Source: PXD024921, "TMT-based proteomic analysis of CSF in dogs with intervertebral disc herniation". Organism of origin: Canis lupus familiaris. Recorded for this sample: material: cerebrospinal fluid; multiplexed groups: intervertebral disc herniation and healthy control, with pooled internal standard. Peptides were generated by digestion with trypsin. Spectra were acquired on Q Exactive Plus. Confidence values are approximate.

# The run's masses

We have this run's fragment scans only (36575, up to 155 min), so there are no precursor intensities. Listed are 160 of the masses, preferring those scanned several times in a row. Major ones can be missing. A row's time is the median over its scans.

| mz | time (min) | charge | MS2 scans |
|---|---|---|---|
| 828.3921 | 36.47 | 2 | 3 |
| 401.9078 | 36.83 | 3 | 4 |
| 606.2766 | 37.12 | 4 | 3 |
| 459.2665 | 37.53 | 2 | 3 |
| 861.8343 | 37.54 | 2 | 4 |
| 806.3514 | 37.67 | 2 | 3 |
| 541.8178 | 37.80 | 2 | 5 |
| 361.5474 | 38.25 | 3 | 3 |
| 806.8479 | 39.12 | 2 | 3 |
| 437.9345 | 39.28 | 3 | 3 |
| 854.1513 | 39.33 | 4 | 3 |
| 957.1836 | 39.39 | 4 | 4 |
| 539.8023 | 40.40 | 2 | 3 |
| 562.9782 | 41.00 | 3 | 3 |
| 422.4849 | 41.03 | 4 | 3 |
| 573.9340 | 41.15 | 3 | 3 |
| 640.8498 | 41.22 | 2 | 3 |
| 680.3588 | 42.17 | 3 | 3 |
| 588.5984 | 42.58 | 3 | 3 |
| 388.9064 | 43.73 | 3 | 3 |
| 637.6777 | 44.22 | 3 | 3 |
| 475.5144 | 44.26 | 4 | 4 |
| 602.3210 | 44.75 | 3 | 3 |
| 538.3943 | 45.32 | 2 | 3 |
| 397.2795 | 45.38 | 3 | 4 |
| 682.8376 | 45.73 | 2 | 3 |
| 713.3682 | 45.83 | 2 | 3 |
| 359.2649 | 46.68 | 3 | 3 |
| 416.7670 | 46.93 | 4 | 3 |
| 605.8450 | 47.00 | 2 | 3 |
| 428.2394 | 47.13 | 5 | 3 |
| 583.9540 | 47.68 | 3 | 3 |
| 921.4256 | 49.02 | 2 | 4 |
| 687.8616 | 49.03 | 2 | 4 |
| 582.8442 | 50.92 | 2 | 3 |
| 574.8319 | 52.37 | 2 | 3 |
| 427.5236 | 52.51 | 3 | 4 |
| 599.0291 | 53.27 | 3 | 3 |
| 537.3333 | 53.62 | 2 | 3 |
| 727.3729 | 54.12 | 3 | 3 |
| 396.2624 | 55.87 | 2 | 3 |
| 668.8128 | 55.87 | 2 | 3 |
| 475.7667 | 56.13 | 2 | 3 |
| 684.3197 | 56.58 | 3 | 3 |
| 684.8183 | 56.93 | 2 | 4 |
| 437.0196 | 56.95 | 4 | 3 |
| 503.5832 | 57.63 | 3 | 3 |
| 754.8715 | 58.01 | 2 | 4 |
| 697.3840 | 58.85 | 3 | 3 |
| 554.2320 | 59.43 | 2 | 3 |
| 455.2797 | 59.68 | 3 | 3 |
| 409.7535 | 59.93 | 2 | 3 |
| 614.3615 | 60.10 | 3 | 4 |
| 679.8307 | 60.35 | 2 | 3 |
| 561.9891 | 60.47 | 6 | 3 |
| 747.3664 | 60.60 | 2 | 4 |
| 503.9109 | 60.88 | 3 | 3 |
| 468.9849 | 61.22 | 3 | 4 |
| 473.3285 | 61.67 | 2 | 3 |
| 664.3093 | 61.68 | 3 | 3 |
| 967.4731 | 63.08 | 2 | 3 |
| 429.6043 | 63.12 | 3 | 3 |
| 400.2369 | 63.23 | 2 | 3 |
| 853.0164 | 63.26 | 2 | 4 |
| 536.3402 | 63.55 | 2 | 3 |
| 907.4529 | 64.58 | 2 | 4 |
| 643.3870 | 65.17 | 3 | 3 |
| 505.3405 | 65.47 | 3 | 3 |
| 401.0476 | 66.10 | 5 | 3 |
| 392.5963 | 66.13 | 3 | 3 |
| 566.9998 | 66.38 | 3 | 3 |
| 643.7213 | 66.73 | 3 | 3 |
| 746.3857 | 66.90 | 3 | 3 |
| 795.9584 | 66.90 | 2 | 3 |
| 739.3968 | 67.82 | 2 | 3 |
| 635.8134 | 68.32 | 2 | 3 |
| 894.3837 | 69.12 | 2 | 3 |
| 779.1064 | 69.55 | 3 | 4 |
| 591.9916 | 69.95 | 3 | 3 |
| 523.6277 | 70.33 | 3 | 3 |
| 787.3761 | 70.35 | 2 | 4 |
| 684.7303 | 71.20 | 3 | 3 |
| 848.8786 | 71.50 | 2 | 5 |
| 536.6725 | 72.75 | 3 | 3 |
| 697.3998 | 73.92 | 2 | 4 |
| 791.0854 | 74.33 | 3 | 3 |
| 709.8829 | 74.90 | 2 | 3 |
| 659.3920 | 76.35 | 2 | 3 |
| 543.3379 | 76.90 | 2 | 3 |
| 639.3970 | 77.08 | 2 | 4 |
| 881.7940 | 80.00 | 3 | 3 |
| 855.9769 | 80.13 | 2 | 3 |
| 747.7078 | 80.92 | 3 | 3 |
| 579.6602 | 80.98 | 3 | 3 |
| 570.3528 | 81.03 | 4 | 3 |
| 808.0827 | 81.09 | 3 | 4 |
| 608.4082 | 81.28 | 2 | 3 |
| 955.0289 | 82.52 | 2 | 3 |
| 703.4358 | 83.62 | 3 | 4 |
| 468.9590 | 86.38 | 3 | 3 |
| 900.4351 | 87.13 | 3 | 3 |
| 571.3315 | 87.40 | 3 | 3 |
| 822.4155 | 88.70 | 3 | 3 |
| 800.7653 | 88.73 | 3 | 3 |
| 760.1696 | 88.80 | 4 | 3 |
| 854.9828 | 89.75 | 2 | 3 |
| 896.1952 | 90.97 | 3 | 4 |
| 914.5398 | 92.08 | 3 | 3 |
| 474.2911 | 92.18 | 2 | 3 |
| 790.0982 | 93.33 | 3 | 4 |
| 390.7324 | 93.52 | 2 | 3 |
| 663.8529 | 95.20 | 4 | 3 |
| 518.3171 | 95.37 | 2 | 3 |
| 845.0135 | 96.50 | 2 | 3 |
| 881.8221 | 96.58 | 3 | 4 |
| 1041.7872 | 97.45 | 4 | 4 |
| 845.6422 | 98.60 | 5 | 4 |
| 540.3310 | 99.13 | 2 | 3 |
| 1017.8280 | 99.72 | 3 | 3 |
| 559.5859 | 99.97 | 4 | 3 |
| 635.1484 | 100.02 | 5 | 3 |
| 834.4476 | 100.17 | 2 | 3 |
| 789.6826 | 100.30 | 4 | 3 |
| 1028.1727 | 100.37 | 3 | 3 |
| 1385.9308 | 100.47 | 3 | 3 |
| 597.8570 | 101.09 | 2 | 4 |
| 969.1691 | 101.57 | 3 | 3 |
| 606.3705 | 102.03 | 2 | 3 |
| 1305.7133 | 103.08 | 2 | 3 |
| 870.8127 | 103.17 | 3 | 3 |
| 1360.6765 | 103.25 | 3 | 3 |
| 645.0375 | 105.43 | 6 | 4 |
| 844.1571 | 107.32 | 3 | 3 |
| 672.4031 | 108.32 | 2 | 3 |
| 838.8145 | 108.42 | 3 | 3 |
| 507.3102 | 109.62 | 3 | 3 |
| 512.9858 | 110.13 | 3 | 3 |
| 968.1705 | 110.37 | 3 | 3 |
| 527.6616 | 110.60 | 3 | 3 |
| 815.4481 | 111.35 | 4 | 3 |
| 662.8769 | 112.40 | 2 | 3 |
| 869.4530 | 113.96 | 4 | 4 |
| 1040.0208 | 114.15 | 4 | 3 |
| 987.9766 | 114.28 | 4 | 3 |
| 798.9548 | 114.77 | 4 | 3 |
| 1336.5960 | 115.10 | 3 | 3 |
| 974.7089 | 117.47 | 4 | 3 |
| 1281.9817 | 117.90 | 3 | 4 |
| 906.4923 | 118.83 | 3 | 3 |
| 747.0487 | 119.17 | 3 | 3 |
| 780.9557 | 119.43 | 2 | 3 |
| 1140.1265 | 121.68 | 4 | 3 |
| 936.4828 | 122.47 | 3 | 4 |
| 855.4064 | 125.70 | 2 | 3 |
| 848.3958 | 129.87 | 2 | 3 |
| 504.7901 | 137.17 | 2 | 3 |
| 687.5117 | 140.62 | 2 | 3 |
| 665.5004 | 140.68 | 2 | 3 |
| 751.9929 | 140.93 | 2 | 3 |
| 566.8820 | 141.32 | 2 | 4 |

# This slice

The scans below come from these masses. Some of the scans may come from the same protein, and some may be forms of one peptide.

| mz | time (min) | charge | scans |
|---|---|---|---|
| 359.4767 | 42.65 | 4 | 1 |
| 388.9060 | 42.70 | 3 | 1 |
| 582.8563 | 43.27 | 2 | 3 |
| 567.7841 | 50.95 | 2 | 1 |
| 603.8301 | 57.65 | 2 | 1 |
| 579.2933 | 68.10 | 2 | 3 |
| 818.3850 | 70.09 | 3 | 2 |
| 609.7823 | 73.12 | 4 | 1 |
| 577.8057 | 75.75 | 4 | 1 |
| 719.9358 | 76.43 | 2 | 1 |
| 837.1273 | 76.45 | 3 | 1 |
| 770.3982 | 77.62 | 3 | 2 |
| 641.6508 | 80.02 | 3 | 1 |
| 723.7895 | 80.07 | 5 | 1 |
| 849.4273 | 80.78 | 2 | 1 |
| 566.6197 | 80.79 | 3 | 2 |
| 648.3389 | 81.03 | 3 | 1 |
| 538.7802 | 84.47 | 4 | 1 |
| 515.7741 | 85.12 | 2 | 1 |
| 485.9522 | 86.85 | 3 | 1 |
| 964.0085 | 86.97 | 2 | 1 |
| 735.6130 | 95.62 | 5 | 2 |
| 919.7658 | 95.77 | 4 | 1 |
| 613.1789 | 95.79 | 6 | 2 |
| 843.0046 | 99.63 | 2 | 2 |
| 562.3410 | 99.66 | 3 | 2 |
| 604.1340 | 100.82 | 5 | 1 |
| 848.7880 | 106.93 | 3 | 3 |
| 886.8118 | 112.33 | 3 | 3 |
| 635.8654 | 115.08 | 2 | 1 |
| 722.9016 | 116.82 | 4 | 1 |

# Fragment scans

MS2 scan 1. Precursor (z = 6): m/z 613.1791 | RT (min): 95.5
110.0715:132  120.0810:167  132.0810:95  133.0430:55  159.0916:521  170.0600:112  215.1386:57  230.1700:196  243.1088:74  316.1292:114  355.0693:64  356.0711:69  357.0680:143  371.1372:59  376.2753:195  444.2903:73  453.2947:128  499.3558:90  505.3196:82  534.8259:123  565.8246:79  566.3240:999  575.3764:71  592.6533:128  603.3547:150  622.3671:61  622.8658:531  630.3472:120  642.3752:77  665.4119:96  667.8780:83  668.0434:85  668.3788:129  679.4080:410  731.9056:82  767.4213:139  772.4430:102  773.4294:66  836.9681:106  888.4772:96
Candidates, best first:
- [TMT6plex]-SVGGK[TMT6plex]EDLIWELLNQAQEHYGK[TMT6plex]DK[TMT6plex], secure, 99%
Source protein: Serotransferrin (INHCA, A0A8C0TKF4)
Fragment ions: imm(H) 110.0715 | imm(W) 159.0916 | whole tag 230.1700 | int. NQ 243.1088 | int. WE 316.1292 | y1 376.2753 | b5^2 444.2903 | y4^2 453.2947 | y5^2 534.8259 | b7^2 566.3240 | y11^3 592.6533 | y6^2 603.3547 | b8^2 622.8658 | y12^3 630.3472 | y7^2 667.8780 | y13^3 668.0434 | y13^3 M+1 668.3788 | b9^2 679.4080 | y8^2 731.9056 | y9^2 767.4213 | b10^2 772.4430 | b11^2 836.9681 | y11^2 888.4772

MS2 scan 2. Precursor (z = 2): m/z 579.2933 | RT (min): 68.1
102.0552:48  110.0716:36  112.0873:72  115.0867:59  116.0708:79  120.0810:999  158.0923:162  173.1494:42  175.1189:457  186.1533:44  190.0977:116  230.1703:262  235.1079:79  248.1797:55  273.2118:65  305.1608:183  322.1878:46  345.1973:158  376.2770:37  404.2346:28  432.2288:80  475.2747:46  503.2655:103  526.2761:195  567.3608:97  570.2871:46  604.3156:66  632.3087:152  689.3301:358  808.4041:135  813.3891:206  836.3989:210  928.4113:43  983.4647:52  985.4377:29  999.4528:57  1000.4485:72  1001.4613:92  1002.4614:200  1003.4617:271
Candidates, best first:
- [TMT6plex]-DSAEGFFR, secure, 99%
Source protein: Serotransferrin (INHCA, A0A8C0TKF4)
Fragment ions: imm(E) 102.0552 | imm(R-17) 112.0873 | imm(F) 120.0810 | y1-17 158.0923 | y1 175.1189 | whole tag 230.1703 | y2-17 305.1608 | y2 322.1878 | b1 345.1973 | a2 404.2346 | b2 432.2288 | a3 475.2747 | b3 503.2655 | y4 526.2761 | precursor-18^2 570.2871 | a4 604.3156 | b4 632.3087 | b5 689.3301 | a6 808.4041 | y7 813.3891 | b6 836.3989 | b7 983.4647

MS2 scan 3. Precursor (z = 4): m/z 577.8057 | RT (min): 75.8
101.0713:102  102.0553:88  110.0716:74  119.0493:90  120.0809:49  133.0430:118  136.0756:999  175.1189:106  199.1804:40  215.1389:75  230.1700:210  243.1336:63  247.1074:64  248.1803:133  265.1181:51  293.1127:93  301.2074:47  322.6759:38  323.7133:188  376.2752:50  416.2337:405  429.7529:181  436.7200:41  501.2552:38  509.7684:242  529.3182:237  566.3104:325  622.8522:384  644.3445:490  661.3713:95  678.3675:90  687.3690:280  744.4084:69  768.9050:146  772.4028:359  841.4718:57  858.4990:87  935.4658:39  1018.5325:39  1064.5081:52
Candidates, best first:
- [TMT6plex]-ADLDQYELLC[Carbamidomethyl]PDNK[TMT6plex]R, secure, 99%
Source protein: Serotransferrin (INHCA, A0A8C0TKF4)
Fragment ions: imm(Q) 101.0713 | imm(E) 102.0553 | imm(C(cam)) 133.0430 | imm(Y) 136.0756 | y1 175.1189 | int. EL-28 215.1389 | whole tag 230.1700 | int. EL 243.1336 | int. YE-28 265.1181 | int. YE 293.1127 | b1 301.2074 | y3^2 323.7133 | b2 416.2337 | y5^2 429.7529 | y6-17^2 501.2552 | y6^2 509.7684 | b3 529.3182 | y7^2 566.3104 | y8^2 622.8522 | b4 644.3445 | y9-18^2 678.3675 | y9^2 687.3690 | a5 744.4084 | y10^2 768.9050 | b5 772.4028 | y5-17 841.4718 | y5 858.4990 | b6 935.4658 | y6 1018.5325 | b7 1064.5081

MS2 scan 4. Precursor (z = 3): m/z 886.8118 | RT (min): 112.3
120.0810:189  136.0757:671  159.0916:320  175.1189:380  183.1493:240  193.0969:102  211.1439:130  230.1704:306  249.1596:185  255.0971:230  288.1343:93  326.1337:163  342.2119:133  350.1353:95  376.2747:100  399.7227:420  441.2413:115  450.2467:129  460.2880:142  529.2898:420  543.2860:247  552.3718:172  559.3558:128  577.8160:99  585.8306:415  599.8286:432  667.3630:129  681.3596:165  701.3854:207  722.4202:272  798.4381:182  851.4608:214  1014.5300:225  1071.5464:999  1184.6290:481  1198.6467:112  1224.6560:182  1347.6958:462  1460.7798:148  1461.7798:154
Candidates, best first:
- IPPK[TMT6plex]MDTWLYLGYEYVTALR, secure, 99%
Source protein: Serotransferrin (INHCA, A0A8C0TKF4)
Fragment ions: imm(Y) 136.0757 | imm(W) 159.0916 | y1 175.1189 | a2 183.1493 | b2 211.1439 | whole tag 230.1704 | int. TW 288.1343 | y3-17 342.2119 | int. GYE 350.1353 | y4 460.2880 | int. PPK[TMT6plex] 552.3718 | y5 559.3558 | b8^2 599.8286 | int. PK[TMT6plex]MD 701.3854 | y6 722.4202 | int. PPK[TMT6plex]MD 798.4381 | y7 851.4608 | y8 1014.5300 | y9 1071.5464 | y10 1184.6290 | b8 1198.6467 | y18^2 1224.6560 | y11 1347.6958 | y12 1460.7798 | y12 M+1 1461.7798

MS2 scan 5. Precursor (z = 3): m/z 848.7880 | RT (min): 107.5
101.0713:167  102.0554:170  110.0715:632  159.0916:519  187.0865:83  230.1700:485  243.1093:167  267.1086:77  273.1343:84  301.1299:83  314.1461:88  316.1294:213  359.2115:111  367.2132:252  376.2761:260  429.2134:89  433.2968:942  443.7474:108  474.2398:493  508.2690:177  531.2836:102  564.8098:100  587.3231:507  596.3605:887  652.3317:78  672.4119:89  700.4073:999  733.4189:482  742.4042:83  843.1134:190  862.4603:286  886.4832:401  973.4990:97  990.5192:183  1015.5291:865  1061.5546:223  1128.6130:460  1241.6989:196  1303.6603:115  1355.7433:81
Candidates, best first:
- [TMT6plex]-EDLIWELLNQAQEHYGK[TMT6plex], secure, 99%
Source protein: Serotransferrin (INHCA, A0A8C0TKF4)
Fragment ions: imm(Q) 101.0713 | imm(E) 102.0554 | imm(H) 110.0715 | imm(W) 159.0916 | whole tag 230.1700 | int. NQ 243.1093 | int. EH 267.1086 | int. HY-28 273.1343 | int. HY 301.1299 | int. NQA 314.1461 | int. WE 316.1294 | b1 359.2115 | y4^2 367.2132 | y1 376.2761 | int. IWE 429.2134 | y2 433.2968 | b2 474.2398 | y7^2 531.2836 | b3 587.3231 | y3 596.3605 | y9^2 652.3317 | a4 672.4119 | b4 700.4073 | y4 733.4189 | precursor-17^3 843.1134 | y5 862.4603 | b5 886.4832 | y6-17 973.4990 | y6 990.5192 | b6 1015.5291 | y7 1061.5546 | b7 1128.6130 | b8 1241.6989 | y9 1303.6603 | b9 1355.7433

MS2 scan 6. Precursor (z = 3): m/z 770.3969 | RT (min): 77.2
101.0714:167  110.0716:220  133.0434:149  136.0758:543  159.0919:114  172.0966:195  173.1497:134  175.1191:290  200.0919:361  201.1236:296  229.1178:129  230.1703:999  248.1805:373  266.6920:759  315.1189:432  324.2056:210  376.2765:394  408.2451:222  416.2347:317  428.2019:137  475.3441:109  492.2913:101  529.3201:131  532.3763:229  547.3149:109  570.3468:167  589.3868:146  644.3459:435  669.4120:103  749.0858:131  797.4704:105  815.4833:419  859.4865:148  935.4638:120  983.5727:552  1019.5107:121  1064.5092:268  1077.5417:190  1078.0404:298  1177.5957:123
Compared with scan 3, the neutral mass is about 0.98 Da heavier. Shared peaks include scan 3's b2, b3, b4, b6, b7 and y1. Moved by the same mass, divided by the ion's charge: that scan's y3^2 to 324.2056, y5 to 859.4865, y6 to 1019.5107.
Candidates, best first:
- [TMT6plex]-ADLDQYELLC[Carbamidomethyl]PDN[Deamidated]K[TMT6plex]R, secure, 99%
Source protein: Serotransferrin (INHCA, A0A8C0TKF4)
Fragment ions: imm(Q) 101.0714 | imm(C(cam)) 133.0434 | imm(Y) 136.0758 | y1 175.1191 | whole tag 230.1703 | y2^2 266.6920 | y3^2 324.2056 | b2 416.2347 | b3 529.3201 | y2 532.3763 | b4 644.3459 | y5 859.4865 | b6 935.4638 | y6 1019.5107 | b7 1064.5092 | b8 1177.5957

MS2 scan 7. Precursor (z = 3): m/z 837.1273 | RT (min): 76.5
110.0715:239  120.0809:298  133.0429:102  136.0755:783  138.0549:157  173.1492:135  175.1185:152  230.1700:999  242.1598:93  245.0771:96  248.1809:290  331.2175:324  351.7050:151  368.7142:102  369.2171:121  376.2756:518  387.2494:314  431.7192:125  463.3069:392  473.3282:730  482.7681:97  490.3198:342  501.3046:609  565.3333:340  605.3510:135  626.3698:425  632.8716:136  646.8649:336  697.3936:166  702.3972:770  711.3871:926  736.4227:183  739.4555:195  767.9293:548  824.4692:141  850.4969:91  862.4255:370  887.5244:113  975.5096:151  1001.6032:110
Candidates, best first:
- [TMT6plex]-K[TMT6plex]ADLDQYELLC[Carbamidomethyl]PDNK[TMT6plex], secure, 99%
Source protein: Serotransferrin (INHCA, A0A8C0TKF4)
Fragment ions: imm(C(cam)) 133.0429 | imm(Y) 136.0755 | whole tag 230.1700 | y4^2 351.7050 | y1 376.2756 | b3^2 387.2494 | y5^2 431.7192 | y2 490.3198 | b5^2 501.3046 | b6^2 565.3333 | y3 605.3510 | b7^2 646.8649 | y4 702.3972 | b8^2 711.3871 | b9^2 767.9293 | b10^2 824.4692 | y5 862.4255 | y6 975.5096 | b5 1001.6032

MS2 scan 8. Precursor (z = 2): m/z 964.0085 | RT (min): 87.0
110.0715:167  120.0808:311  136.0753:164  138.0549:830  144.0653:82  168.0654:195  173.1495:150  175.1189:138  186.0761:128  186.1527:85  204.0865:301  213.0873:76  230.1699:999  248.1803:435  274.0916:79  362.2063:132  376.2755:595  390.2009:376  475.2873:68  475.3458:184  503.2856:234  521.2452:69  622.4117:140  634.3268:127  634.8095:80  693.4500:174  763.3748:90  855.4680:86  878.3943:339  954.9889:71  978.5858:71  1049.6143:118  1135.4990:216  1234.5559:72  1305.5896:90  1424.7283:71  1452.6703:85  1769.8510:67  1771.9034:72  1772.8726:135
Candidates, best first:
- [TMT6plex]-C[Carbamidomethyl]LMEDAGEVAFVK[TMT6plex], secure, 99%
Source protein: Serotransferrin (INHCA, A0A8C0TKF4)
Fragment ions: imm(F) 120.0808 | whole tag 230.1699 | a1 362.2063 | y1 376.2755 | b1 390.2009 | a2 475.2873 | y2 475.3458 | b2 503.2856 | y3 622.4117 | b3 634.3268 | y4 693.4500 | b4 763.3748 | b5 878.3943 | y7 978.5858 | y8 1049.6143 | b8 1135.4990 | b9 1234.5559 | b10 1305.5896 | y11 1424.7283 | b11 1452.6703

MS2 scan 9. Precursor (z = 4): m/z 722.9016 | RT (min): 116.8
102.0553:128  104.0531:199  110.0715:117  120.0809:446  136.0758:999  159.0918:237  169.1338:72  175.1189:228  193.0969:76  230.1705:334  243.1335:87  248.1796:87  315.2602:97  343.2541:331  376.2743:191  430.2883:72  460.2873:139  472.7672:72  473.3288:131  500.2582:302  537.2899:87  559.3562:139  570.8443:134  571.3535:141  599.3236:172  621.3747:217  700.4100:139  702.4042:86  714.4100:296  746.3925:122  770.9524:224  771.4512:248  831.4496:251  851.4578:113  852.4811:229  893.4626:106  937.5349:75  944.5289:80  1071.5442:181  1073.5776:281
Candidates, best first:
- [TMT6plex]-IPPK[TMT6plex]MDTWLYLGYEYVTALR via the M+1 peak, secure, 99%
Source protein: Serotransferrin (INHCA, A0A8C0TKF4)
Fragment ions: imm(E) 102.0553 | imm(M) 104.0531 | imm(Y) 136.0758 | imm(W) 159.0918 | y1 175.1189 | whole tag 230.1705 | a1 315.2602 | b1 343.2541 | y4 460.2873 | y5 559.3562 | b6^2 570.8443 | b7^2 621.3747 | b8^2 714.4100 | b9^2 770.9524 | b9^2 M+1 771.4512 | y7 851.4578 | b10^2 852.4811 | b12^2 937.5349 | y9 1071.5442

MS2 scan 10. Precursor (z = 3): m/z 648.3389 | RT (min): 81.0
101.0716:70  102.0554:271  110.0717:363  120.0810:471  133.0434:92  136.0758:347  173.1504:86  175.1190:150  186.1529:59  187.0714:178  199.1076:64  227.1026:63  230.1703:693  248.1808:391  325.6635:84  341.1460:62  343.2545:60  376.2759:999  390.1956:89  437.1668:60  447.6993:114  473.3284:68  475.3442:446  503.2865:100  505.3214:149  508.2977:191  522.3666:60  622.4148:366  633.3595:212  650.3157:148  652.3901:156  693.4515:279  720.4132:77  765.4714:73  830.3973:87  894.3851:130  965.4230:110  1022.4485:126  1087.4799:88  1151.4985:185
Against scan 8, the neutral mass is about 15.99 Da heavier. Recurring here: scan 8's b1, b2, y1, y2, y3 and y4. Shifted by that mass: scan 8's b3 to 650.3157, b5 to 894.3851, b8 to 1151.4985.
Candidates, best first:
- [TMT6plex]-C[Carbamidomethyl]LM[Oxidation]EDAGEVAFVK[TMT6plex], secure, 99%
Source protein: Serotransferrin (INHCA, A0A8C0TKF4)
Fragment ions: imm(E) 102.0554 | imm(F) 120.0810 | imm(C(cam)) 133.0434 | int. DA 187.0714 | whole tag 230.1703 | y1 376.2759 | b1 390.1956 | y2 475.3442 | b2 503.2865 | y3 622.4148 | b3 650.3157 | y4 693.4515 | b5-64 830.3973 | b5 894.3851 | b6 965.4230 | b7 1022.4485 | b8 1151.4985

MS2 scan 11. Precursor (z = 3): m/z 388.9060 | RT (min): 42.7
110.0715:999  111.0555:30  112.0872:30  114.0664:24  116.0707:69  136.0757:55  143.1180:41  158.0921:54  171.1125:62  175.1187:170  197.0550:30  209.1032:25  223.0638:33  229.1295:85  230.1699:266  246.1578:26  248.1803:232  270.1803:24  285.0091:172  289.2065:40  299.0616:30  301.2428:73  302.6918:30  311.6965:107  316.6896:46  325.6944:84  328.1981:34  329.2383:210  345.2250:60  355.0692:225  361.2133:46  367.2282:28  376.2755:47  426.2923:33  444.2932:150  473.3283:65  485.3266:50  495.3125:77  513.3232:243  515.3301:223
Candidates, best first:
- [TMT6plex]-VPSHAVVAR, secure, 99%
Source protein: Serotransferrin (INHCA, A0A8C0TKF4)
Fragment ions: imm(H) 110.0715 | imm(R-17) 112.0872 | int. AV-28 143.1180 | y1-17 158.0921 | int. AV 171.1125 | y1 175.1187 | int. HA 209.1032 | y2-17 229.1295 | whole tag 230.1699 | y2 246.1578 | int. AVV 270.1803 | a1 301.2428 | b4-18^2 316.6896 | b4^2 325.6944 | y3-17 328.1981 | b1 329.2383 | y3 345.2250 | b5^2 361.2133 | b2 426.2923 | y4 444.2932 | a3 485.3266 | b3-18 495.3125 | b3 513.3232 | y5 515.3301

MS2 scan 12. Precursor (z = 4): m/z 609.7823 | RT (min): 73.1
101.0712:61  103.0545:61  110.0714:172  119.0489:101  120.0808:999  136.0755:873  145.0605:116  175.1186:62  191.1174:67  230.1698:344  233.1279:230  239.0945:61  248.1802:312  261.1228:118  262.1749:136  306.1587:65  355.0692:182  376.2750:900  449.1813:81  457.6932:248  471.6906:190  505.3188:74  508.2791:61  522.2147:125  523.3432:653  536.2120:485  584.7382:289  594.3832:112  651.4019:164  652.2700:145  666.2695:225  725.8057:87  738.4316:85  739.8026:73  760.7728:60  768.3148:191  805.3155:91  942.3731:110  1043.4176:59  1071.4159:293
Candidates, best first:
- [TMT6plex]-C[Carbamidomethyl]AC[Carbamidomethyl]SN[Ammonia-loss]HEPYFGYSGAFK[TMT6plex], favoured, 70%
Source protein: Serotransferrin (INHCA, A0A8C0TKF4), if the peptide is right
Fragment ions: imm(H) 110.0714 | imm(F) 120.0808 | imm(Y) 136.0755 | int. SG 145.0605 | whole tag 230.1698 | int. PY-28 233.1279 | int. PY 261.1228 | y2^2 262.1749 | y1 376.2750 | b6^2 471.6906 | y2 523.3432 | b7^2 536.2120 | b8^2 584.7382 | y3 594.3832 | y4 651.4019 | b9^2 666.2695 | y5 738.4316 | b10^2 739.8026 | b11^2 768.3148 | b5 805.3155 | b6 942.3731 | a7 1043.4176 | b7 1071.4159

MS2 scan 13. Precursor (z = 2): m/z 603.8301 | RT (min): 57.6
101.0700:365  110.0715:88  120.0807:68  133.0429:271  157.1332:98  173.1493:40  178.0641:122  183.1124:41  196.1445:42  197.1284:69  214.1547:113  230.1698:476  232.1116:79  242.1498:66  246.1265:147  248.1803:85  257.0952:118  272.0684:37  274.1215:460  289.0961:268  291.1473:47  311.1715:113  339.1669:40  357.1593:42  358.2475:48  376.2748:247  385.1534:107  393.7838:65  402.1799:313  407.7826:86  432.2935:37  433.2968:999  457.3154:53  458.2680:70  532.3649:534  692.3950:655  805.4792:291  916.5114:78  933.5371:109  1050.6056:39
Candidates, best first:
- LC[Carbamidomethyl]QLC[Carbamidomethyl]VGK[TMT6plex], secure, 99%
Source protein: Serotransferrin (INHCA, A0A8C0TKF4)
Fragment ions: imm(Q) 101.0700 | imm(C(cam)) 133.0429 | int. QL-28 214.1547 | whole tag 230.1698 | int. QL 242.1498 | a2 246.1265 | b2 274.1215 | int. C[Carbamidomethyl]Q 289.0961 | y1 376.2748 | b3-17 385.1534 | b3 402.1799 | y2 433.2968 | y3 532.3649 | y4 692.3950 | y5 805.4792 | y6-17 916.5114 | y6 933.5371

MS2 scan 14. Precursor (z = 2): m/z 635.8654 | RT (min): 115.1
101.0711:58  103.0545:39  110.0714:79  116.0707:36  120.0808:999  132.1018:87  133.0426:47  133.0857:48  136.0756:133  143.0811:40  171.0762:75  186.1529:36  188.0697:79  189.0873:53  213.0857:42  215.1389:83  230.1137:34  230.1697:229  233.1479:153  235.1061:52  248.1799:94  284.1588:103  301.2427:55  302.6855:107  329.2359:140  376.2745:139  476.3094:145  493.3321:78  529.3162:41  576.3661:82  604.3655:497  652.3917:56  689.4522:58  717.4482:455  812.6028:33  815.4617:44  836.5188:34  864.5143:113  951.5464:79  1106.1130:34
Candidates, best first:
- [TMT6plex]-VFQLFSSTL, secure, 99%
Source protein: Serotransferrin (INHCA, A0A8C0TKF4)
Fragment ions: imm(Q) 101.0711 | imm(F) 120.0808 | y1 132.1018 | int. ST-18 171.0762 | int. ST 189.0873 | y2-18 215.1389 | whole tag 230.1697 | y2 233.1479 | int. FS 235.1061 | a1 301.2427 | b1 329.2359 | b2 476.3094 | a3 576.3661 | b3 604.3655 | a4 689.4522 | b4 717.4482 | a5 836.5188 | b5 864.5143 | b6 951.5464

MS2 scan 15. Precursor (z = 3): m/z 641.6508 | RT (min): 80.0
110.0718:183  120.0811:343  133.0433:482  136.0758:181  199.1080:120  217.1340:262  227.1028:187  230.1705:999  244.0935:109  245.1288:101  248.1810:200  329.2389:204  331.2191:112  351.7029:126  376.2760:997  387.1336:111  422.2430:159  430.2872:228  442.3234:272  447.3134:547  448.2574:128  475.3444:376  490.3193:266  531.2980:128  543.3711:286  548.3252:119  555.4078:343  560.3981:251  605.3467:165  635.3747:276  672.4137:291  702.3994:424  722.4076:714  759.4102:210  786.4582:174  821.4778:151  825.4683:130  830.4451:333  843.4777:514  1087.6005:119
Against scan 7, the neutral mass is about 586.43 Da lighter. Shared peaks include scan 7's y1, y2, y3, y4 and y4^2.
Candidates, best first:
- ADLDQYELLC[Carbamidomethyl]PDNK[TMT6plex], probable, 85%
Source protein: Serotransferrin (INHCA, A0A8C0TKF4)
Fragment ions: imm(C(cam)) 133.0433 | imm(Y) 136.0758 | whole tag 230.1705 | y4^2 351.7029 | y1 376.2760 | y2 490.3193 | y3 605.3467 | y4 702.3994

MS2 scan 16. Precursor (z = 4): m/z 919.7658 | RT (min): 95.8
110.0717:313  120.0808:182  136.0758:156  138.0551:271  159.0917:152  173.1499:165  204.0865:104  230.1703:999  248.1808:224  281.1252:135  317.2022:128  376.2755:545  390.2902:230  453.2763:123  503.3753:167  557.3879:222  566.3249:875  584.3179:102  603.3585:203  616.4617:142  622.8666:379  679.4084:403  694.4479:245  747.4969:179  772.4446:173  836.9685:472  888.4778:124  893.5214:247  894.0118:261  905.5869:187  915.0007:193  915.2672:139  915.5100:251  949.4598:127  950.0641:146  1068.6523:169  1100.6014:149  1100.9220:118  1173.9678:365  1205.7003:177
Candidates, best first:
- [TMT6plex]-SVGGK[TMT6plex]EDLIWELLNQAQEHYGK[TMT6plex]DK[TMT6plex] via the M+2 peak, secure, 98%
Source protein: Serotransferrin (INHCA, A0A8C0TKF4)
Fragment ions: imm(H) 110.0717 | imm(Y) 136.0758 | imm(W) 159.0917 | whole tag 230.1703 | b1 317.2022 | y1 376.2755 | b7^2 566.3249 | y6^2 603.3585 | b8^2 622.8666 | b9^2 679.4084 | b10^2 772.4446 | b11^2 836.9685 | y11^2 888.4778 | b12^2 893.5214 | y4 905.5869 | precursor-17^4 915.0007 | b13^2 950.0641 | y5 1068.6523 | y6 1205.7003

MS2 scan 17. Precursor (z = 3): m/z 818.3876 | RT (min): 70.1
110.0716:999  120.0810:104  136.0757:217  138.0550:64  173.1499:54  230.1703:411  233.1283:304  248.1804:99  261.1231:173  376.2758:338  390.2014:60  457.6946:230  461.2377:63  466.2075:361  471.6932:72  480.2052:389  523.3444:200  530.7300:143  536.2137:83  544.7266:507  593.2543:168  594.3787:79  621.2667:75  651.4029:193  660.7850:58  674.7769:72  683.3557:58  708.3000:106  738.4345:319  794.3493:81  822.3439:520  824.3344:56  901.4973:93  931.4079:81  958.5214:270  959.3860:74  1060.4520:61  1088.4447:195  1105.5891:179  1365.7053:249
Candidates, best first:
- [TMT6plex]-C[Carbamidomethyl]AC[Carbamidomethyl]SNHEPYFGYSGAFK[TMT6plex], secure, 99%
Source protein: Serotransferrin (INHCA, A0A8C0TKF4)
Fragment ions: imm(H) 110.0716 | imm(F) 120.0810 | imm(Y) 136.0757 | whole tag 230.1703 | int. PY-28 233.1283 | int. PY 261.1231 | y1 376.2758 | b1 390.2014 | b2 461.2377 | b6-17^2 471.6932 | b6^2 480.2052 | y2 523.3444 | b7-17^2 536.2137 | b7^2 544.7266 | b8^2 593.2543 | y3 594.3787 | b3 621.2667 | y4 651.4029 | y10^2 683.3557 | b4 708.3000 | y5 738.4345 | a5 794.3493 | b5 822.3439 | y6 901.4973 | y7 958.5214 | a7 1060.4520 | b7 1088.4447 | y8 1105.5891 | y10 1365.7053

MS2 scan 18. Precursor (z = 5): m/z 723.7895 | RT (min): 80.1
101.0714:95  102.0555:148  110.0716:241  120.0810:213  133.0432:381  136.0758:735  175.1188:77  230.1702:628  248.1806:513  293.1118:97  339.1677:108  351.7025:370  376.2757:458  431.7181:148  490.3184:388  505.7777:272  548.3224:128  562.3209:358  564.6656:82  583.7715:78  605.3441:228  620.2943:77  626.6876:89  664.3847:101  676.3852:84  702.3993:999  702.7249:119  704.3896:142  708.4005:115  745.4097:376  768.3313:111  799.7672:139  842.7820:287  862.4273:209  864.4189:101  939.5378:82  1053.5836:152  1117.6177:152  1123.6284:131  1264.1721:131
Candidates, best first:
- [TMT6plex]-HSTVLENLPNK[TMT6plex]ADLDQYELLC[Carbamidomethyl]PDNK[TMT6plex] via the M+1 peak, secure, 98%
Source protein: Serotransferrin (INHCA, A0A8C0TKF4)
Fragment ions: imm(Q) 101.0714 | imm(E) 102.0555 | imm(H) 110.0716 | imm(C(cam)) 133.0432 | imm(Y) 136.0758 | whole tag 230.1702 | int. YE 293.1118 | y4^2 351.7025 | y1 376.2757 | y5^2 431.7181 | y2 490.3184 | b7^2 505.7777 | b8^2 562.3209 | b11^3 564.6656 | y3 605.3441 | b13^3 626.6876 | b14^3 664.3847 | y4 702.3993 | b15^3 702.7249 | b16^3 745.4097 | b17^3 799.7672 | b18^3 842.7820 | y5 862.4273 | b13^2 939.5378 | b15^2 1053.5836 | b16^2 1117.6177 | b8 1123.6284

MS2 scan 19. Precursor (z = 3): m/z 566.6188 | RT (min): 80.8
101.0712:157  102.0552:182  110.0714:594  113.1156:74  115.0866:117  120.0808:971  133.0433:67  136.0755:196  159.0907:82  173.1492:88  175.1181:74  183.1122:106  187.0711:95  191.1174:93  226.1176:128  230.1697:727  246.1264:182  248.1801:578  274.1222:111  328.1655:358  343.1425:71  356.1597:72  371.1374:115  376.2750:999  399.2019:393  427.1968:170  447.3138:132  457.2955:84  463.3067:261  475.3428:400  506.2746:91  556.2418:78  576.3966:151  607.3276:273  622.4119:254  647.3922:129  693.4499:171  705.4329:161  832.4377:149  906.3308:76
Compared with scan 8, the neutral mass is about 229.17 Da lighter. Shared peaks include that scan's y1, y2, y3 and y4. Shifted by that mass: scan 8's b2 to 274.1222, b8 to 906.3308.
Candidates, best first:
- C[Carbamidomethyl]LMEDAGEVAFVK[TMT6plex], secure, 99%
Source protein: Serotransferrin (INHCA, A0A8C0TKF4)
Fragment ions: imm(E) 102.0552 | imm(F) 120.0808 | a1 133.0433 | whole tag 230.1697 | a2 246.1264 | b2 274.1222 | y1 376.2750 | y2 475.3428 | y3 622.4119 | y4 693.4499 | b8 906.3308

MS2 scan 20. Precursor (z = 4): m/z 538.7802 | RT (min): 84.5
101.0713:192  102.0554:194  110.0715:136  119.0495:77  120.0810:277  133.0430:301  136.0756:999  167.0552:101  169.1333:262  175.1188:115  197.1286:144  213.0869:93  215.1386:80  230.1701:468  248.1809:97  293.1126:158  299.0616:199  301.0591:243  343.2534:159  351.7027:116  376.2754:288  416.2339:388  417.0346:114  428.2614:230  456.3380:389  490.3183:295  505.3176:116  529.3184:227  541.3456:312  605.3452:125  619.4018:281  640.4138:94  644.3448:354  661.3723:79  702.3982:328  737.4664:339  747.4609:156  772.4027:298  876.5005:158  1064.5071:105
Compared with scan 15, this peptide measures about 229.16 Da heavier. Shared peaks include that scan's y1, y2, y3, y4 and y4^2.
Candidates, best first:
- [TMT6plex]-ADLDQYELLC[Carbamidomethyl]PDNK[TMT6plex], secure, 99%
Source protein: Serotransferrin (INHCA, A0A8C0TKF4)
Fragment ions: imm(Q) 101.0713 | imm(E) 102.0554 | imm(C(cam)) 133.0430 | imm(Y) 136.0756 | whole tag 230.1701 | y4^2 351.7027 | y1 376.2754 | b2 416.2339 | y2 490.3183 | b3 529.3184 | y3 605.3452 | b4 644.3448 | y4 702.3982 | b5 772.4027 | b7 1064.5071

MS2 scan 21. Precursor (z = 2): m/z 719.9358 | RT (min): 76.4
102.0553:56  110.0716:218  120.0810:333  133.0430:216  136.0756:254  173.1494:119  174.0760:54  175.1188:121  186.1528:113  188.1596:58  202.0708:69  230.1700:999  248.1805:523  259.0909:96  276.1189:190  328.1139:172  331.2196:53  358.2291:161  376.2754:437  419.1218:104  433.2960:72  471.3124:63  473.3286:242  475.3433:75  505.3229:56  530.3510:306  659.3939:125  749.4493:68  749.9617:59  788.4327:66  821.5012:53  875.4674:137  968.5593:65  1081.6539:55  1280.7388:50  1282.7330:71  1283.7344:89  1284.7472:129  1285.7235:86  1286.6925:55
Candidates, best first:
- [TMT6plex]-QLFSSTLGK[TMT6plex], secure, 99%
Source protein: Serotransferrin (INHCA, A0A8C0TKF4)
Fragment ions: imm(F) 120.0810 | whole tag 230.1700 | int. SST 276.1189 | b1 358.2291 | y1 376.2754 | y2 433.2960 | b2 471.3124 | y6 821.5012 | y7 968.5593 | y8 1081.6539

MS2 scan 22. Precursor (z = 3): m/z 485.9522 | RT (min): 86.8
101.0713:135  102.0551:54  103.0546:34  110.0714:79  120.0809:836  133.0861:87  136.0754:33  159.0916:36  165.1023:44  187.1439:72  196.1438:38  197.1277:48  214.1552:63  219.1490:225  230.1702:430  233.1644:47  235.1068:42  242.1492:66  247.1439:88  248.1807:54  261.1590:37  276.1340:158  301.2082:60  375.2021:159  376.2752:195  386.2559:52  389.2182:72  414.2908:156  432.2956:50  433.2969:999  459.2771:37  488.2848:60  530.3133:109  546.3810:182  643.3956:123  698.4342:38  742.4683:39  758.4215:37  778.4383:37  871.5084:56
Against scan 21, this peptide measures about 16.98 Da heavier. Recurring here: scan 21's y1 and y2. Shifted by that mass: that scan's b1 to 375.2021 (b3 here), b2 to 488.2848 (b4 here).
Candidates, best first:
- VFQLFSSTLGK[TMT6plex], secure, 99%
Source protein: Serotransferrin (INHCA, A0A8C0TKF4)
Fragment ions: imm(Q) 101.0713 | imm(F) 120.0809 | int. QL-28 214.1552 | a2 219.1490 | whole tag 230.1702 | int. LF-28 233.1644 | int. FS 235.1068 | int. QL 242.1492 | b2 247.1439 | int. LF 261.1590 | int. FQ 276.1340 | b3 375.2021 | y1 376.2752 | int. FQL 389.2182 | y2 433.2969 | b4 488.2848 | y3 546.3810

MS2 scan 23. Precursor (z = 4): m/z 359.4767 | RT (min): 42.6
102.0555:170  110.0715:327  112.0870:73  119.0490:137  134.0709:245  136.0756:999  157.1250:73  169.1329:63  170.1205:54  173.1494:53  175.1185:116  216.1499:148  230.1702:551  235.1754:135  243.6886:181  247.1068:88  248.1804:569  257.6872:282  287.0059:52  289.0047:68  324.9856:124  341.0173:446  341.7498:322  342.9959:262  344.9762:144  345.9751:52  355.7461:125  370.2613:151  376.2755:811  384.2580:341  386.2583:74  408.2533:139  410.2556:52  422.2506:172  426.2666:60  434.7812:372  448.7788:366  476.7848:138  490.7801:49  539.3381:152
Candidates, best first:
- RK[TMT6plex]PVGEYK[TMT6plex], secure, 99%
Source protein: Serotransferrin (INHCA, A0A8C0TKF4)
Fragment ions: imm(E) 102.0555 | imm(R-17) 112.0870 | imm(Y) 136.0756 | whole tag 230.1702 | b2^2 257.6872 | b4^2 355.7461 | y1 376.2755 | b5^2 384.2580 | b6^2 448.7788 | y2 539.3381

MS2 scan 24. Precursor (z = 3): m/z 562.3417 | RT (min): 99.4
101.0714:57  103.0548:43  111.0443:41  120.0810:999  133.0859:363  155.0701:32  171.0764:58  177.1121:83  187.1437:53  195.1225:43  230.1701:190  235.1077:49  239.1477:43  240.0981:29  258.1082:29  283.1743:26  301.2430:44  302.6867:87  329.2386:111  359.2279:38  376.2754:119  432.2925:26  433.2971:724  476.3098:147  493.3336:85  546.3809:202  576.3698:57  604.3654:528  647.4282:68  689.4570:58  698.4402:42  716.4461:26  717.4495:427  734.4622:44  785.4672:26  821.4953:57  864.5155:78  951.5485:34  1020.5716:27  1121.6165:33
Compared with scan 22, the neutral mass is about 229.17 Da heavier. Recurring here: scan 22's y1, y2 and y3. Shifted by that mass: that scan's b2 to 476.3098, b3 to 604.3654, b4 to 717.4495.
Candidates, best first:
- [TMT6plex]-VFQLFSSTLGK[TMT6plex], secure, 99%
Source protein: Serotransferrin (INHCA, A0A8C0TKF4)
Fragment ions: imm(Q) 101.0714 | imm(F) 120.0810 | whole tag 230.1701 | int. FS 235.1077 | a1 301.2430 | b1 329.2386 | y1 376.2754 | y2 433.2971 | b2 476.3098 | y3 546.3809 | a3 576.3698 | b3 604.3654 | y4 647.4282 | a4 689.4570 | y5-18 716.4461 | b4 717.4495 | y5 734.4622 | y6 821.4953 | b5 864.5155 | b6 951.5485 | b7-18 1020.5716 | b8-18 1121.6165

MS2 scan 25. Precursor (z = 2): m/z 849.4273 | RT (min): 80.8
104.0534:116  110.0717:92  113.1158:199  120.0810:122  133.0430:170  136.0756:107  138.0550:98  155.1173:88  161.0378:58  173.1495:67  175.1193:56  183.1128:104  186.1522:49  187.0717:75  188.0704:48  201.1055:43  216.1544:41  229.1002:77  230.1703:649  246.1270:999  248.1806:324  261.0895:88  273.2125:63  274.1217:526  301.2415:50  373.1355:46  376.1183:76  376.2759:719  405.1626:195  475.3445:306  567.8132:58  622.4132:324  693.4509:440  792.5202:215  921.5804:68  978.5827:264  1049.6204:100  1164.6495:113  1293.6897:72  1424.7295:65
The same neutral mass as scan 19, in a different charge state and at about the same time. Shared peaks include that scan's b2, y1, y2, y3 and y4.
Candidates, best first:
- C[Carbamidomethyl]LMEDAGEVAFVK[TMT6plex], secure, 99%
Source protein: Serotransferrin (INHCA, A0A8C0TKF4)
Fragment ions: imm(M) 104.0534 | imm(F) 120.0810 | a1 133.0430 | int. DA 187.0717 | whole tag 230.1703 | a2 246.1270 | int. ME 261.0895 | b2 274.1217 | int. EDAG 373.1355 | int. MED 376.1183 | y1 376.2759 | b3 405.1626 | y2 475.3445 | y3 622.4132 | y4 693.4509 | y5 792.5202 | y7 978.5827 | y8 1049.6204 | y9 1164.6495 | y10 1293.6897 | y11 1424.7295

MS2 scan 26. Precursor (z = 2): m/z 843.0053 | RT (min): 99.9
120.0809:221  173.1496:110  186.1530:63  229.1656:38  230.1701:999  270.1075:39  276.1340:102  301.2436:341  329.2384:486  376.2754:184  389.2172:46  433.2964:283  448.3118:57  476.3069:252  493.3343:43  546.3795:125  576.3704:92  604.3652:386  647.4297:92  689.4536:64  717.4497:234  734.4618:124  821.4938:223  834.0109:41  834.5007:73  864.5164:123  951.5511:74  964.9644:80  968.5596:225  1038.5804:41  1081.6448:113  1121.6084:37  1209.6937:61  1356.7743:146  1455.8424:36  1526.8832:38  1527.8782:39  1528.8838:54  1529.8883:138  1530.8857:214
Same neutral mass as scan 24, at another charge and at about the same time. The peaks in common include that scan's b5, b6, y1, y2, y3, y4, y5 and y6.
Candidates, best first:
- [TMT6plex]-VFQLFSSTLGK[TMT6plex], secure, 99%
Source protein: Serotransferrin (INHCA, A0A8C0TKF4)
Fragment ions: imm(F) 120.0809 | whole tag 230.1701 | int. FQ 276.1340 | a1 301.2436 | b1 329.2384 | y1 376.2754 | int. FQL 389.2172 | y2 433.2964 | a2 448.3118 | b2 476.3069 | y3 546.3795 | a3 576.3704 | b3 604.3652 | y4 647.4297 | a4 689.4536 | b4 717.4497 | y5 734.4618 | y6 821.4938 | b5 864.5164 | b6 951.5511 | y7 968.5596 | b7 1038.5804 | y8 1081.6448 | b8-18 1121.6084 | y9 1209.6937 | y10 1356.7743

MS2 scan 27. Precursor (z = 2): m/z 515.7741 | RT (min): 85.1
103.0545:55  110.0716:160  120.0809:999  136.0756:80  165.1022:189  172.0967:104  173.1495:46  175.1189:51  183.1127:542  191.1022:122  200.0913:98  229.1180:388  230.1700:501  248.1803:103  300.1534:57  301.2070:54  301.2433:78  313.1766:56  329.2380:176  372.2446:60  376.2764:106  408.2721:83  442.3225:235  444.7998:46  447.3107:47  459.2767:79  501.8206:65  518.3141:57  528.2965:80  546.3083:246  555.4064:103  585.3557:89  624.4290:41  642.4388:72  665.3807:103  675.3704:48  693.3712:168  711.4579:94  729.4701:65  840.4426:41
Candidates, best first:
- [TMT6plex]-AASSFFTA, secure, 99%
Source protein: Serotransferrin (INHCA, A0A8C0TKF4)
Fragment ions: imm(F) 120.0809 | y2 191.1022 | whole tag 230.1700 | b1 301.2070 | b2 372.2446 | b3 459.2767 | a4 518.3141 | b4-18 528.2965 | b4 546.3083 | a5 665.3807 | b5-18 675.3704 | b5 693.3712 | b6 840.4426

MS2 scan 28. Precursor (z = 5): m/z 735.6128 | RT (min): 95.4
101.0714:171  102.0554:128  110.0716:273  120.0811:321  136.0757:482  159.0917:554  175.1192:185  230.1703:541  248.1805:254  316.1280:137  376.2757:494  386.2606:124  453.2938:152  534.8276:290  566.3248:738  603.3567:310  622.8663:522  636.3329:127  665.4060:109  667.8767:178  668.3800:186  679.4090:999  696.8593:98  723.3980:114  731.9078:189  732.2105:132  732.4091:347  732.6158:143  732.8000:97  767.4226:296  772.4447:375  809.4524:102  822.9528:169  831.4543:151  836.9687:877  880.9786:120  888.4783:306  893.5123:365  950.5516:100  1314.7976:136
Same neutral mass as scan 1, at another charge and at about the same time. Recurring here: that scan's y1, y4^2, y5^2, y6^2, y7^2, y8^2, y9^2 and y11^2.
Candidates, best first:
- [TMT6plex]-SVGGK[TMT6plex]EDLIWELLNQAQEHYGK[TMT6plex]DK[TMT6plex], secure, 99%
Source protein: Serotransferrin (INHCA, A0A8C0TKF4)
Fragment ions: imm(Q) 101.0714 | imm(E) 102.0554 | imm(H) 110.0716 | imm(Y) 136.0757 | imm(W) 159.0917 | whole tag 230.1703 | int. WE 316.1280 | y1 376.2757 | y4^2 453.2938 | y5^2 534.8276 | b7^2 566.3248 | y6^2 603.3567 | b8^2 622.8663 | y7^2 667.8767 | y7^2 M+1 668.3800 | b9^2 679.4090 | y8-17^2 723.3980 | y8^2 731.9078 | precursor-17^5 732.2105 | precursor-17^5 M+1 732.4091 | precursor-17^5 M+2 732.6158 | y9^2 767.4226 | b10^2 772.4447 | y10^2 831.4543 | b11^2 836.9687 | y11^2 888.4783 | b12^2 893.5123

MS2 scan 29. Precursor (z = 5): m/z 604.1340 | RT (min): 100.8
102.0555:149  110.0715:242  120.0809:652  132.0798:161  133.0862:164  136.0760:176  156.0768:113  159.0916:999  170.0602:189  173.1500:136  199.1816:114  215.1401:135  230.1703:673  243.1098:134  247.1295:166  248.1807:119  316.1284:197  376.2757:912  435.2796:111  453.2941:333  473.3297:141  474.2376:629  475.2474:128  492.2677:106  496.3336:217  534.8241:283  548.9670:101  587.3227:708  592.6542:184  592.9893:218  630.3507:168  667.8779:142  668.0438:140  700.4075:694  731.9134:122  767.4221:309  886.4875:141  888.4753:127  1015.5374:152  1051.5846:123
Compared with scan 5, the neutral mass is about 472.29 Da heavier. The peaks in common include scan 5's b2, b3, b4, b5, b6 and y1. Moved by the same mass, divided by the ion's charge: scan 5's y7^2 to 767.4221 (y9^2 here), y9^2 to 888.4753 (y11^2 here).
Candidates, best first:
- [TMT6plex]-EDLIWELLNQAQEHYGK[TMT6plex]DK[TMT6plex], secure, 99%
Source protein: Serotransferrin (INHCA, A0A8C0TKF4)
Fragment ions: imm(E) 102.0555 | imm(H) 110.0715 | imm(Y) 136.0760 | imm(W) 159.0916 | whole tag 230.1703 | int. NQ 243.1098 | int. WE 316.1284 | y1 376.2757 | y4^2 453.2941 | b2 474.2376 | y5^2 534.8241 | b3 587.3227 | y11^3 592.6542 | y11^3 M+1 592.9893 | y12^3 630.3507 | y7^2 667.8779 | y13^3 668.0438 | b4 700.4075 | y8^2 731.9134 | y9^2 767.4221 | b5 886.4875 | y11^2 888.4753 | b6 1015.5374

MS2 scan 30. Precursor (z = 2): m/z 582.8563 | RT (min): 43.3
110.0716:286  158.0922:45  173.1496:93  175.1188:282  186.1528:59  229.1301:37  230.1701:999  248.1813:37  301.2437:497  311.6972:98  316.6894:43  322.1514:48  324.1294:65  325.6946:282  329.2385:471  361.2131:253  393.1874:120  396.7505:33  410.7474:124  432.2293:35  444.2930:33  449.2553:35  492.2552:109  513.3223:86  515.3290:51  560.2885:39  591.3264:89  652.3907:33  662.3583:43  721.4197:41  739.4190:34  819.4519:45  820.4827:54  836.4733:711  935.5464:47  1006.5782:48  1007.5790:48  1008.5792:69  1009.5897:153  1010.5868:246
The same neutral mass as scan 11, in a different charge state. The peaks in common include scan 11's b1, b3, b4^2, b5^2, y1, y4 and y5.
Candidates, best first:
- [TMT6plex]-VPSHAVVAR, secure, 99%
Source protein: Serotransferrin (INHCA, A0A8C0TKF4)
Fragment ions: imm(H) 110.0716 | y1-17 158.0922 | y1 175.1188 | y2-17 229.1301 | whole tag 230.1701 | a1 301.2437 | b4-18^2 316.6894 | int. PSH 322.1514 | b4^2 325.6946 | b1 329.2385 | b5^2 361.2131 | int. PSHA 393.1874 | b6^2 410.7474 | y4 444.2930 | int. PSHAV 492.2552 | b3 513.3223 | y5 515.3290 | int. PSHAVV 591.3264 | y6 652.3907 | b5 721.4197 | y7 739.4190 | y8-17 819.4519 | b6 820.4827 | y8 836.4733

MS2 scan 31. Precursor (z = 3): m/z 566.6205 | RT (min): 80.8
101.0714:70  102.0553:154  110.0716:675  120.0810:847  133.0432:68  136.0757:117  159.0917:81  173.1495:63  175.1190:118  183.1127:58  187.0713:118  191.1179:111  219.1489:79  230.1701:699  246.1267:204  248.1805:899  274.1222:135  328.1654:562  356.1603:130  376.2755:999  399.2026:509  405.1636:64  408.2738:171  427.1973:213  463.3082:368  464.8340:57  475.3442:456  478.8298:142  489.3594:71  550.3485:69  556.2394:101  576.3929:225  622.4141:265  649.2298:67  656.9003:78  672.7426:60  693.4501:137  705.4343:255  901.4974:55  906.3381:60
The same neutral mass as scan 25, in a different charge state and at about the same time. The peaks in common include that scan's b2, b3, y1, y2, y3 and y4.
Candidates, best first:
- C[Carbamidomethyl]LMEDAGEVAFVK[TMT6plex], secure, 99%
Source protein: Serotransferrin (INHCA, A0A8C0TKF4)
Fragment ions: imm(E) 102.0553 | imm(F) 120.0810 | a1 133.0432 | whole tag 230.1701 | a2 246.1267 | b2 274.1222 | y1 376.2755 | b3 405.1636 | y2 475.3442 | y3 622.4141 | b5 649.2298 | y4 693.4501 | b8 906.3381

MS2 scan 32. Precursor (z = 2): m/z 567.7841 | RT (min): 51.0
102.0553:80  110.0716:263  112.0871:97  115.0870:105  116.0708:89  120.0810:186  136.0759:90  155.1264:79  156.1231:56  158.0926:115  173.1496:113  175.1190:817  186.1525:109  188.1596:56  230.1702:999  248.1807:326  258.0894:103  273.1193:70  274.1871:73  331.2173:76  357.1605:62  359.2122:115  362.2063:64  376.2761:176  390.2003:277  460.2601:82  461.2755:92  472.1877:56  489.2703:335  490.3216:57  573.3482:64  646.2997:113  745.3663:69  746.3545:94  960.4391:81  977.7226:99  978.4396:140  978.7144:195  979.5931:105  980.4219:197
Candidates, best first:
- [TMT6plex]-C[Carbamidomethyl]VPC[Carbamidomethyl]VDR, probable, 95%
Source protein: Serotransferrin (INHCA, A0A8C0TKF4)
Fragment ions: imm(R-17) 112.0871 | y1-17 158.0926 | y1 175.1190 | whole tag 230.1702 | y2-17 273.1193 | int. VPC[Carbamidomethyl] 357.1605 | a1 362.2063 | b1 390.2003 | a2 461.2755 | int. PC[Carbamidomethyl]VD 472.1877 | b2 489.2703 | y5 646.2997 | y6 745.3663 | b4 746.3545 | b6 960.4391

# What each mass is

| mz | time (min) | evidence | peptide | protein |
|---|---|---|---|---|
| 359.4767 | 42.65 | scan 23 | RK[TMT6plex]PVGEYK[TMT6plex] | INHCA |
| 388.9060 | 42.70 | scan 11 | [TMT6plex]-VPSHAVVAR | INHCA |
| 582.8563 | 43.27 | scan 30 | [TMT6plex]-VPSHAVVAR | INHCA |
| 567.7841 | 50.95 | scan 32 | [TMT6plex]-C[Carbamidomethyl]VPC[Carbamidomethyl]VDR | INHCA |
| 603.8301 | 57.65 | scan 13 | LC[Carbamidomethyl]QLC[Carbamidomethyl]VGK[TMT6plex] | INHCA |
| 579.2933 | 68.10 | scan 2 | [TMT6plex]-DSAEGFFR | INHCA |
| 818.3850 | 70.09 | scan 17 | [TMT6plex]-C[Carbamidomethyl]AC[Carbamidomethyl]SNHEPYFGYSGAFK[TMT6plex] | INHCA |
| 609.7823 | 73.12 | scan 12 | [TMT6plex]-C[Carbamidomethyl]AC[Carbamidomethyl]SN[Ammonia-loss]HEPYFGYSGAFK[TMT6plex] (uncertain) | INHCA, if the peptide is right |
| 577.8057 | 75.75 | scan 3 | [TMT6plex]-ADLDQYELLC[Carbamidomethyl]PDNK[TMT6plex]R | INHCA |
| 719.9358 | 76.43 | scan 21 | [TMT6plex]-QLFSSTLGK[TMT6plex] | INHCA |
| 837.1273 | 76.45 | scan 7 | [TMT6plex]-K[TMT6plex]ADLDQYELLC[Carbamidomethyl]PDNK[TMT6plex] | INHCA |
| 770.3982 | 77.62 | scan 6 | [TMT6plex]-ADLDQYELLC[Carbamidomethyl]PDN[Deamidated]K[TMT6plex]R | INHCA |
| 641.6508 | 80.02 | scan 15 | ADLDQYELLC[Carbamidomethyl]PDNK[TMT6plex] | INHCA |
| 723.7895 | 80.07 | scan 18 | [TMT6plex]-HSTVLENLPNK[TMT6plex]ADLDQYELLC[Carbamidomethyl]PDNK[TMT6plex] via the M+1 peak | INHCA |
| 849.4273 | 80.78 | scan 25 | C[Carbamidomethyl]LMEDAGEVAFVK[TMT6plex] | INHCA |
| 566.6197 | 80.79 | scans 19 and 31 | C[Carbamidomethyl]LMEDAGEVAFVK[TMT6plex] | INHCA |
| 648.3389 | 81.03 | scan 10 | [TMT6plex]-C[Carbamidomethyl]LM[Oxidation]EDAGEVAFVK[TMT6plex] | INHCA |
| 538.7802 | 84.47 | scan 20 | [TMT6plex]-ADLDQYELLC[Carbamidomethyl]PDNK[TMT6plex] | INHCA |
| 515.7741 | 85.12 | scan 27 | [TMT6plex]-AASSFFTA | INHCA |
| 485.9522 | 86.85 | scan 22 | VFQLFSSTLGK[TMT6plex] | INHCA |
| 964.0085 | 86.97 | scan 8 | [TMT6plex]-C[Carbamidomethyl]LMEDAGEVAFVK[TMT6plex] | INHCA |
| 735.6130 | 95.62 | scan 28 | [TMT6plex]-SVGGK[TMT6plex]EDLIWELLNQAQEHYGK[TMT6plex]DK[TMT6plex] | INHCA |
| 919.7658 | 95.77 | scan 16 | [TMT6plex]-SVGGK[TMT6plex]EDLIWELLNQAQEHYGK[TMT6plex]DK[TMT6plex] via the M+2 peak | INHCA |
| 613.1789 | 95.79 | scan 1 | [TMT6plex]-SVGGK[TMT6plex]EDLIWELLNQAQEHYGK[TMT6plex]DK[TMT6plex] | INHCA |
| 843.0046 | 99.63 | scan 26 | [TMT6plex]-VFQLFSSTLGK[TMT6plex] | INHCA |
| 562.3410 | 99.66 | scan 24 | [TMT6plex]-VFQLFSSTLGK[TMT6plex] | INHCA |
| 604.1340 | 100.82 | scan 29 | [TMT6plex]-EDLIWELLNQAQEHYGK[TMT6plex]DK[TMT6plex] | INHCA |
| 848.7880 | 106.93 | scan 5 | [TMT6plex]-EDLIWELLNQAQEHYGK[TMT6plex] | INHCA |
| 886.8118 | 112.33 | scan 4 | IPPK[TMT6plex]MDTWLYLGYEYVTALR | INHCA |
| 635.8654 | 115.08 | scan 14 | [TMT6plex]-VFQLFSSTL | INHCA |
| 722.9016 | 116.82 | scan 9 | [TMT6plex]-IPPK[TMT6plex]MDTWLYLGYEYVTALR via the M+1 peak | INHCA |

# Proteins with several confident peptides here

- Scans 1, 2, 3, 4, 5, 6, 7, 8, 9, 10, 11, 13, 14, 15, 16, 17, 18, 19, 20, 21, 22, 23, 24, 25, 26, 27, 28, 29, 30, 31 and 32: 19 peptides of Serotransferrin (INHCA, A0A8C0TKF4). These scans cover residues 217-224, 226-232, 238-245, 250-312, 319-351, 354-364 and 370-397 of its 756 residues. Scan 12 may belong here too.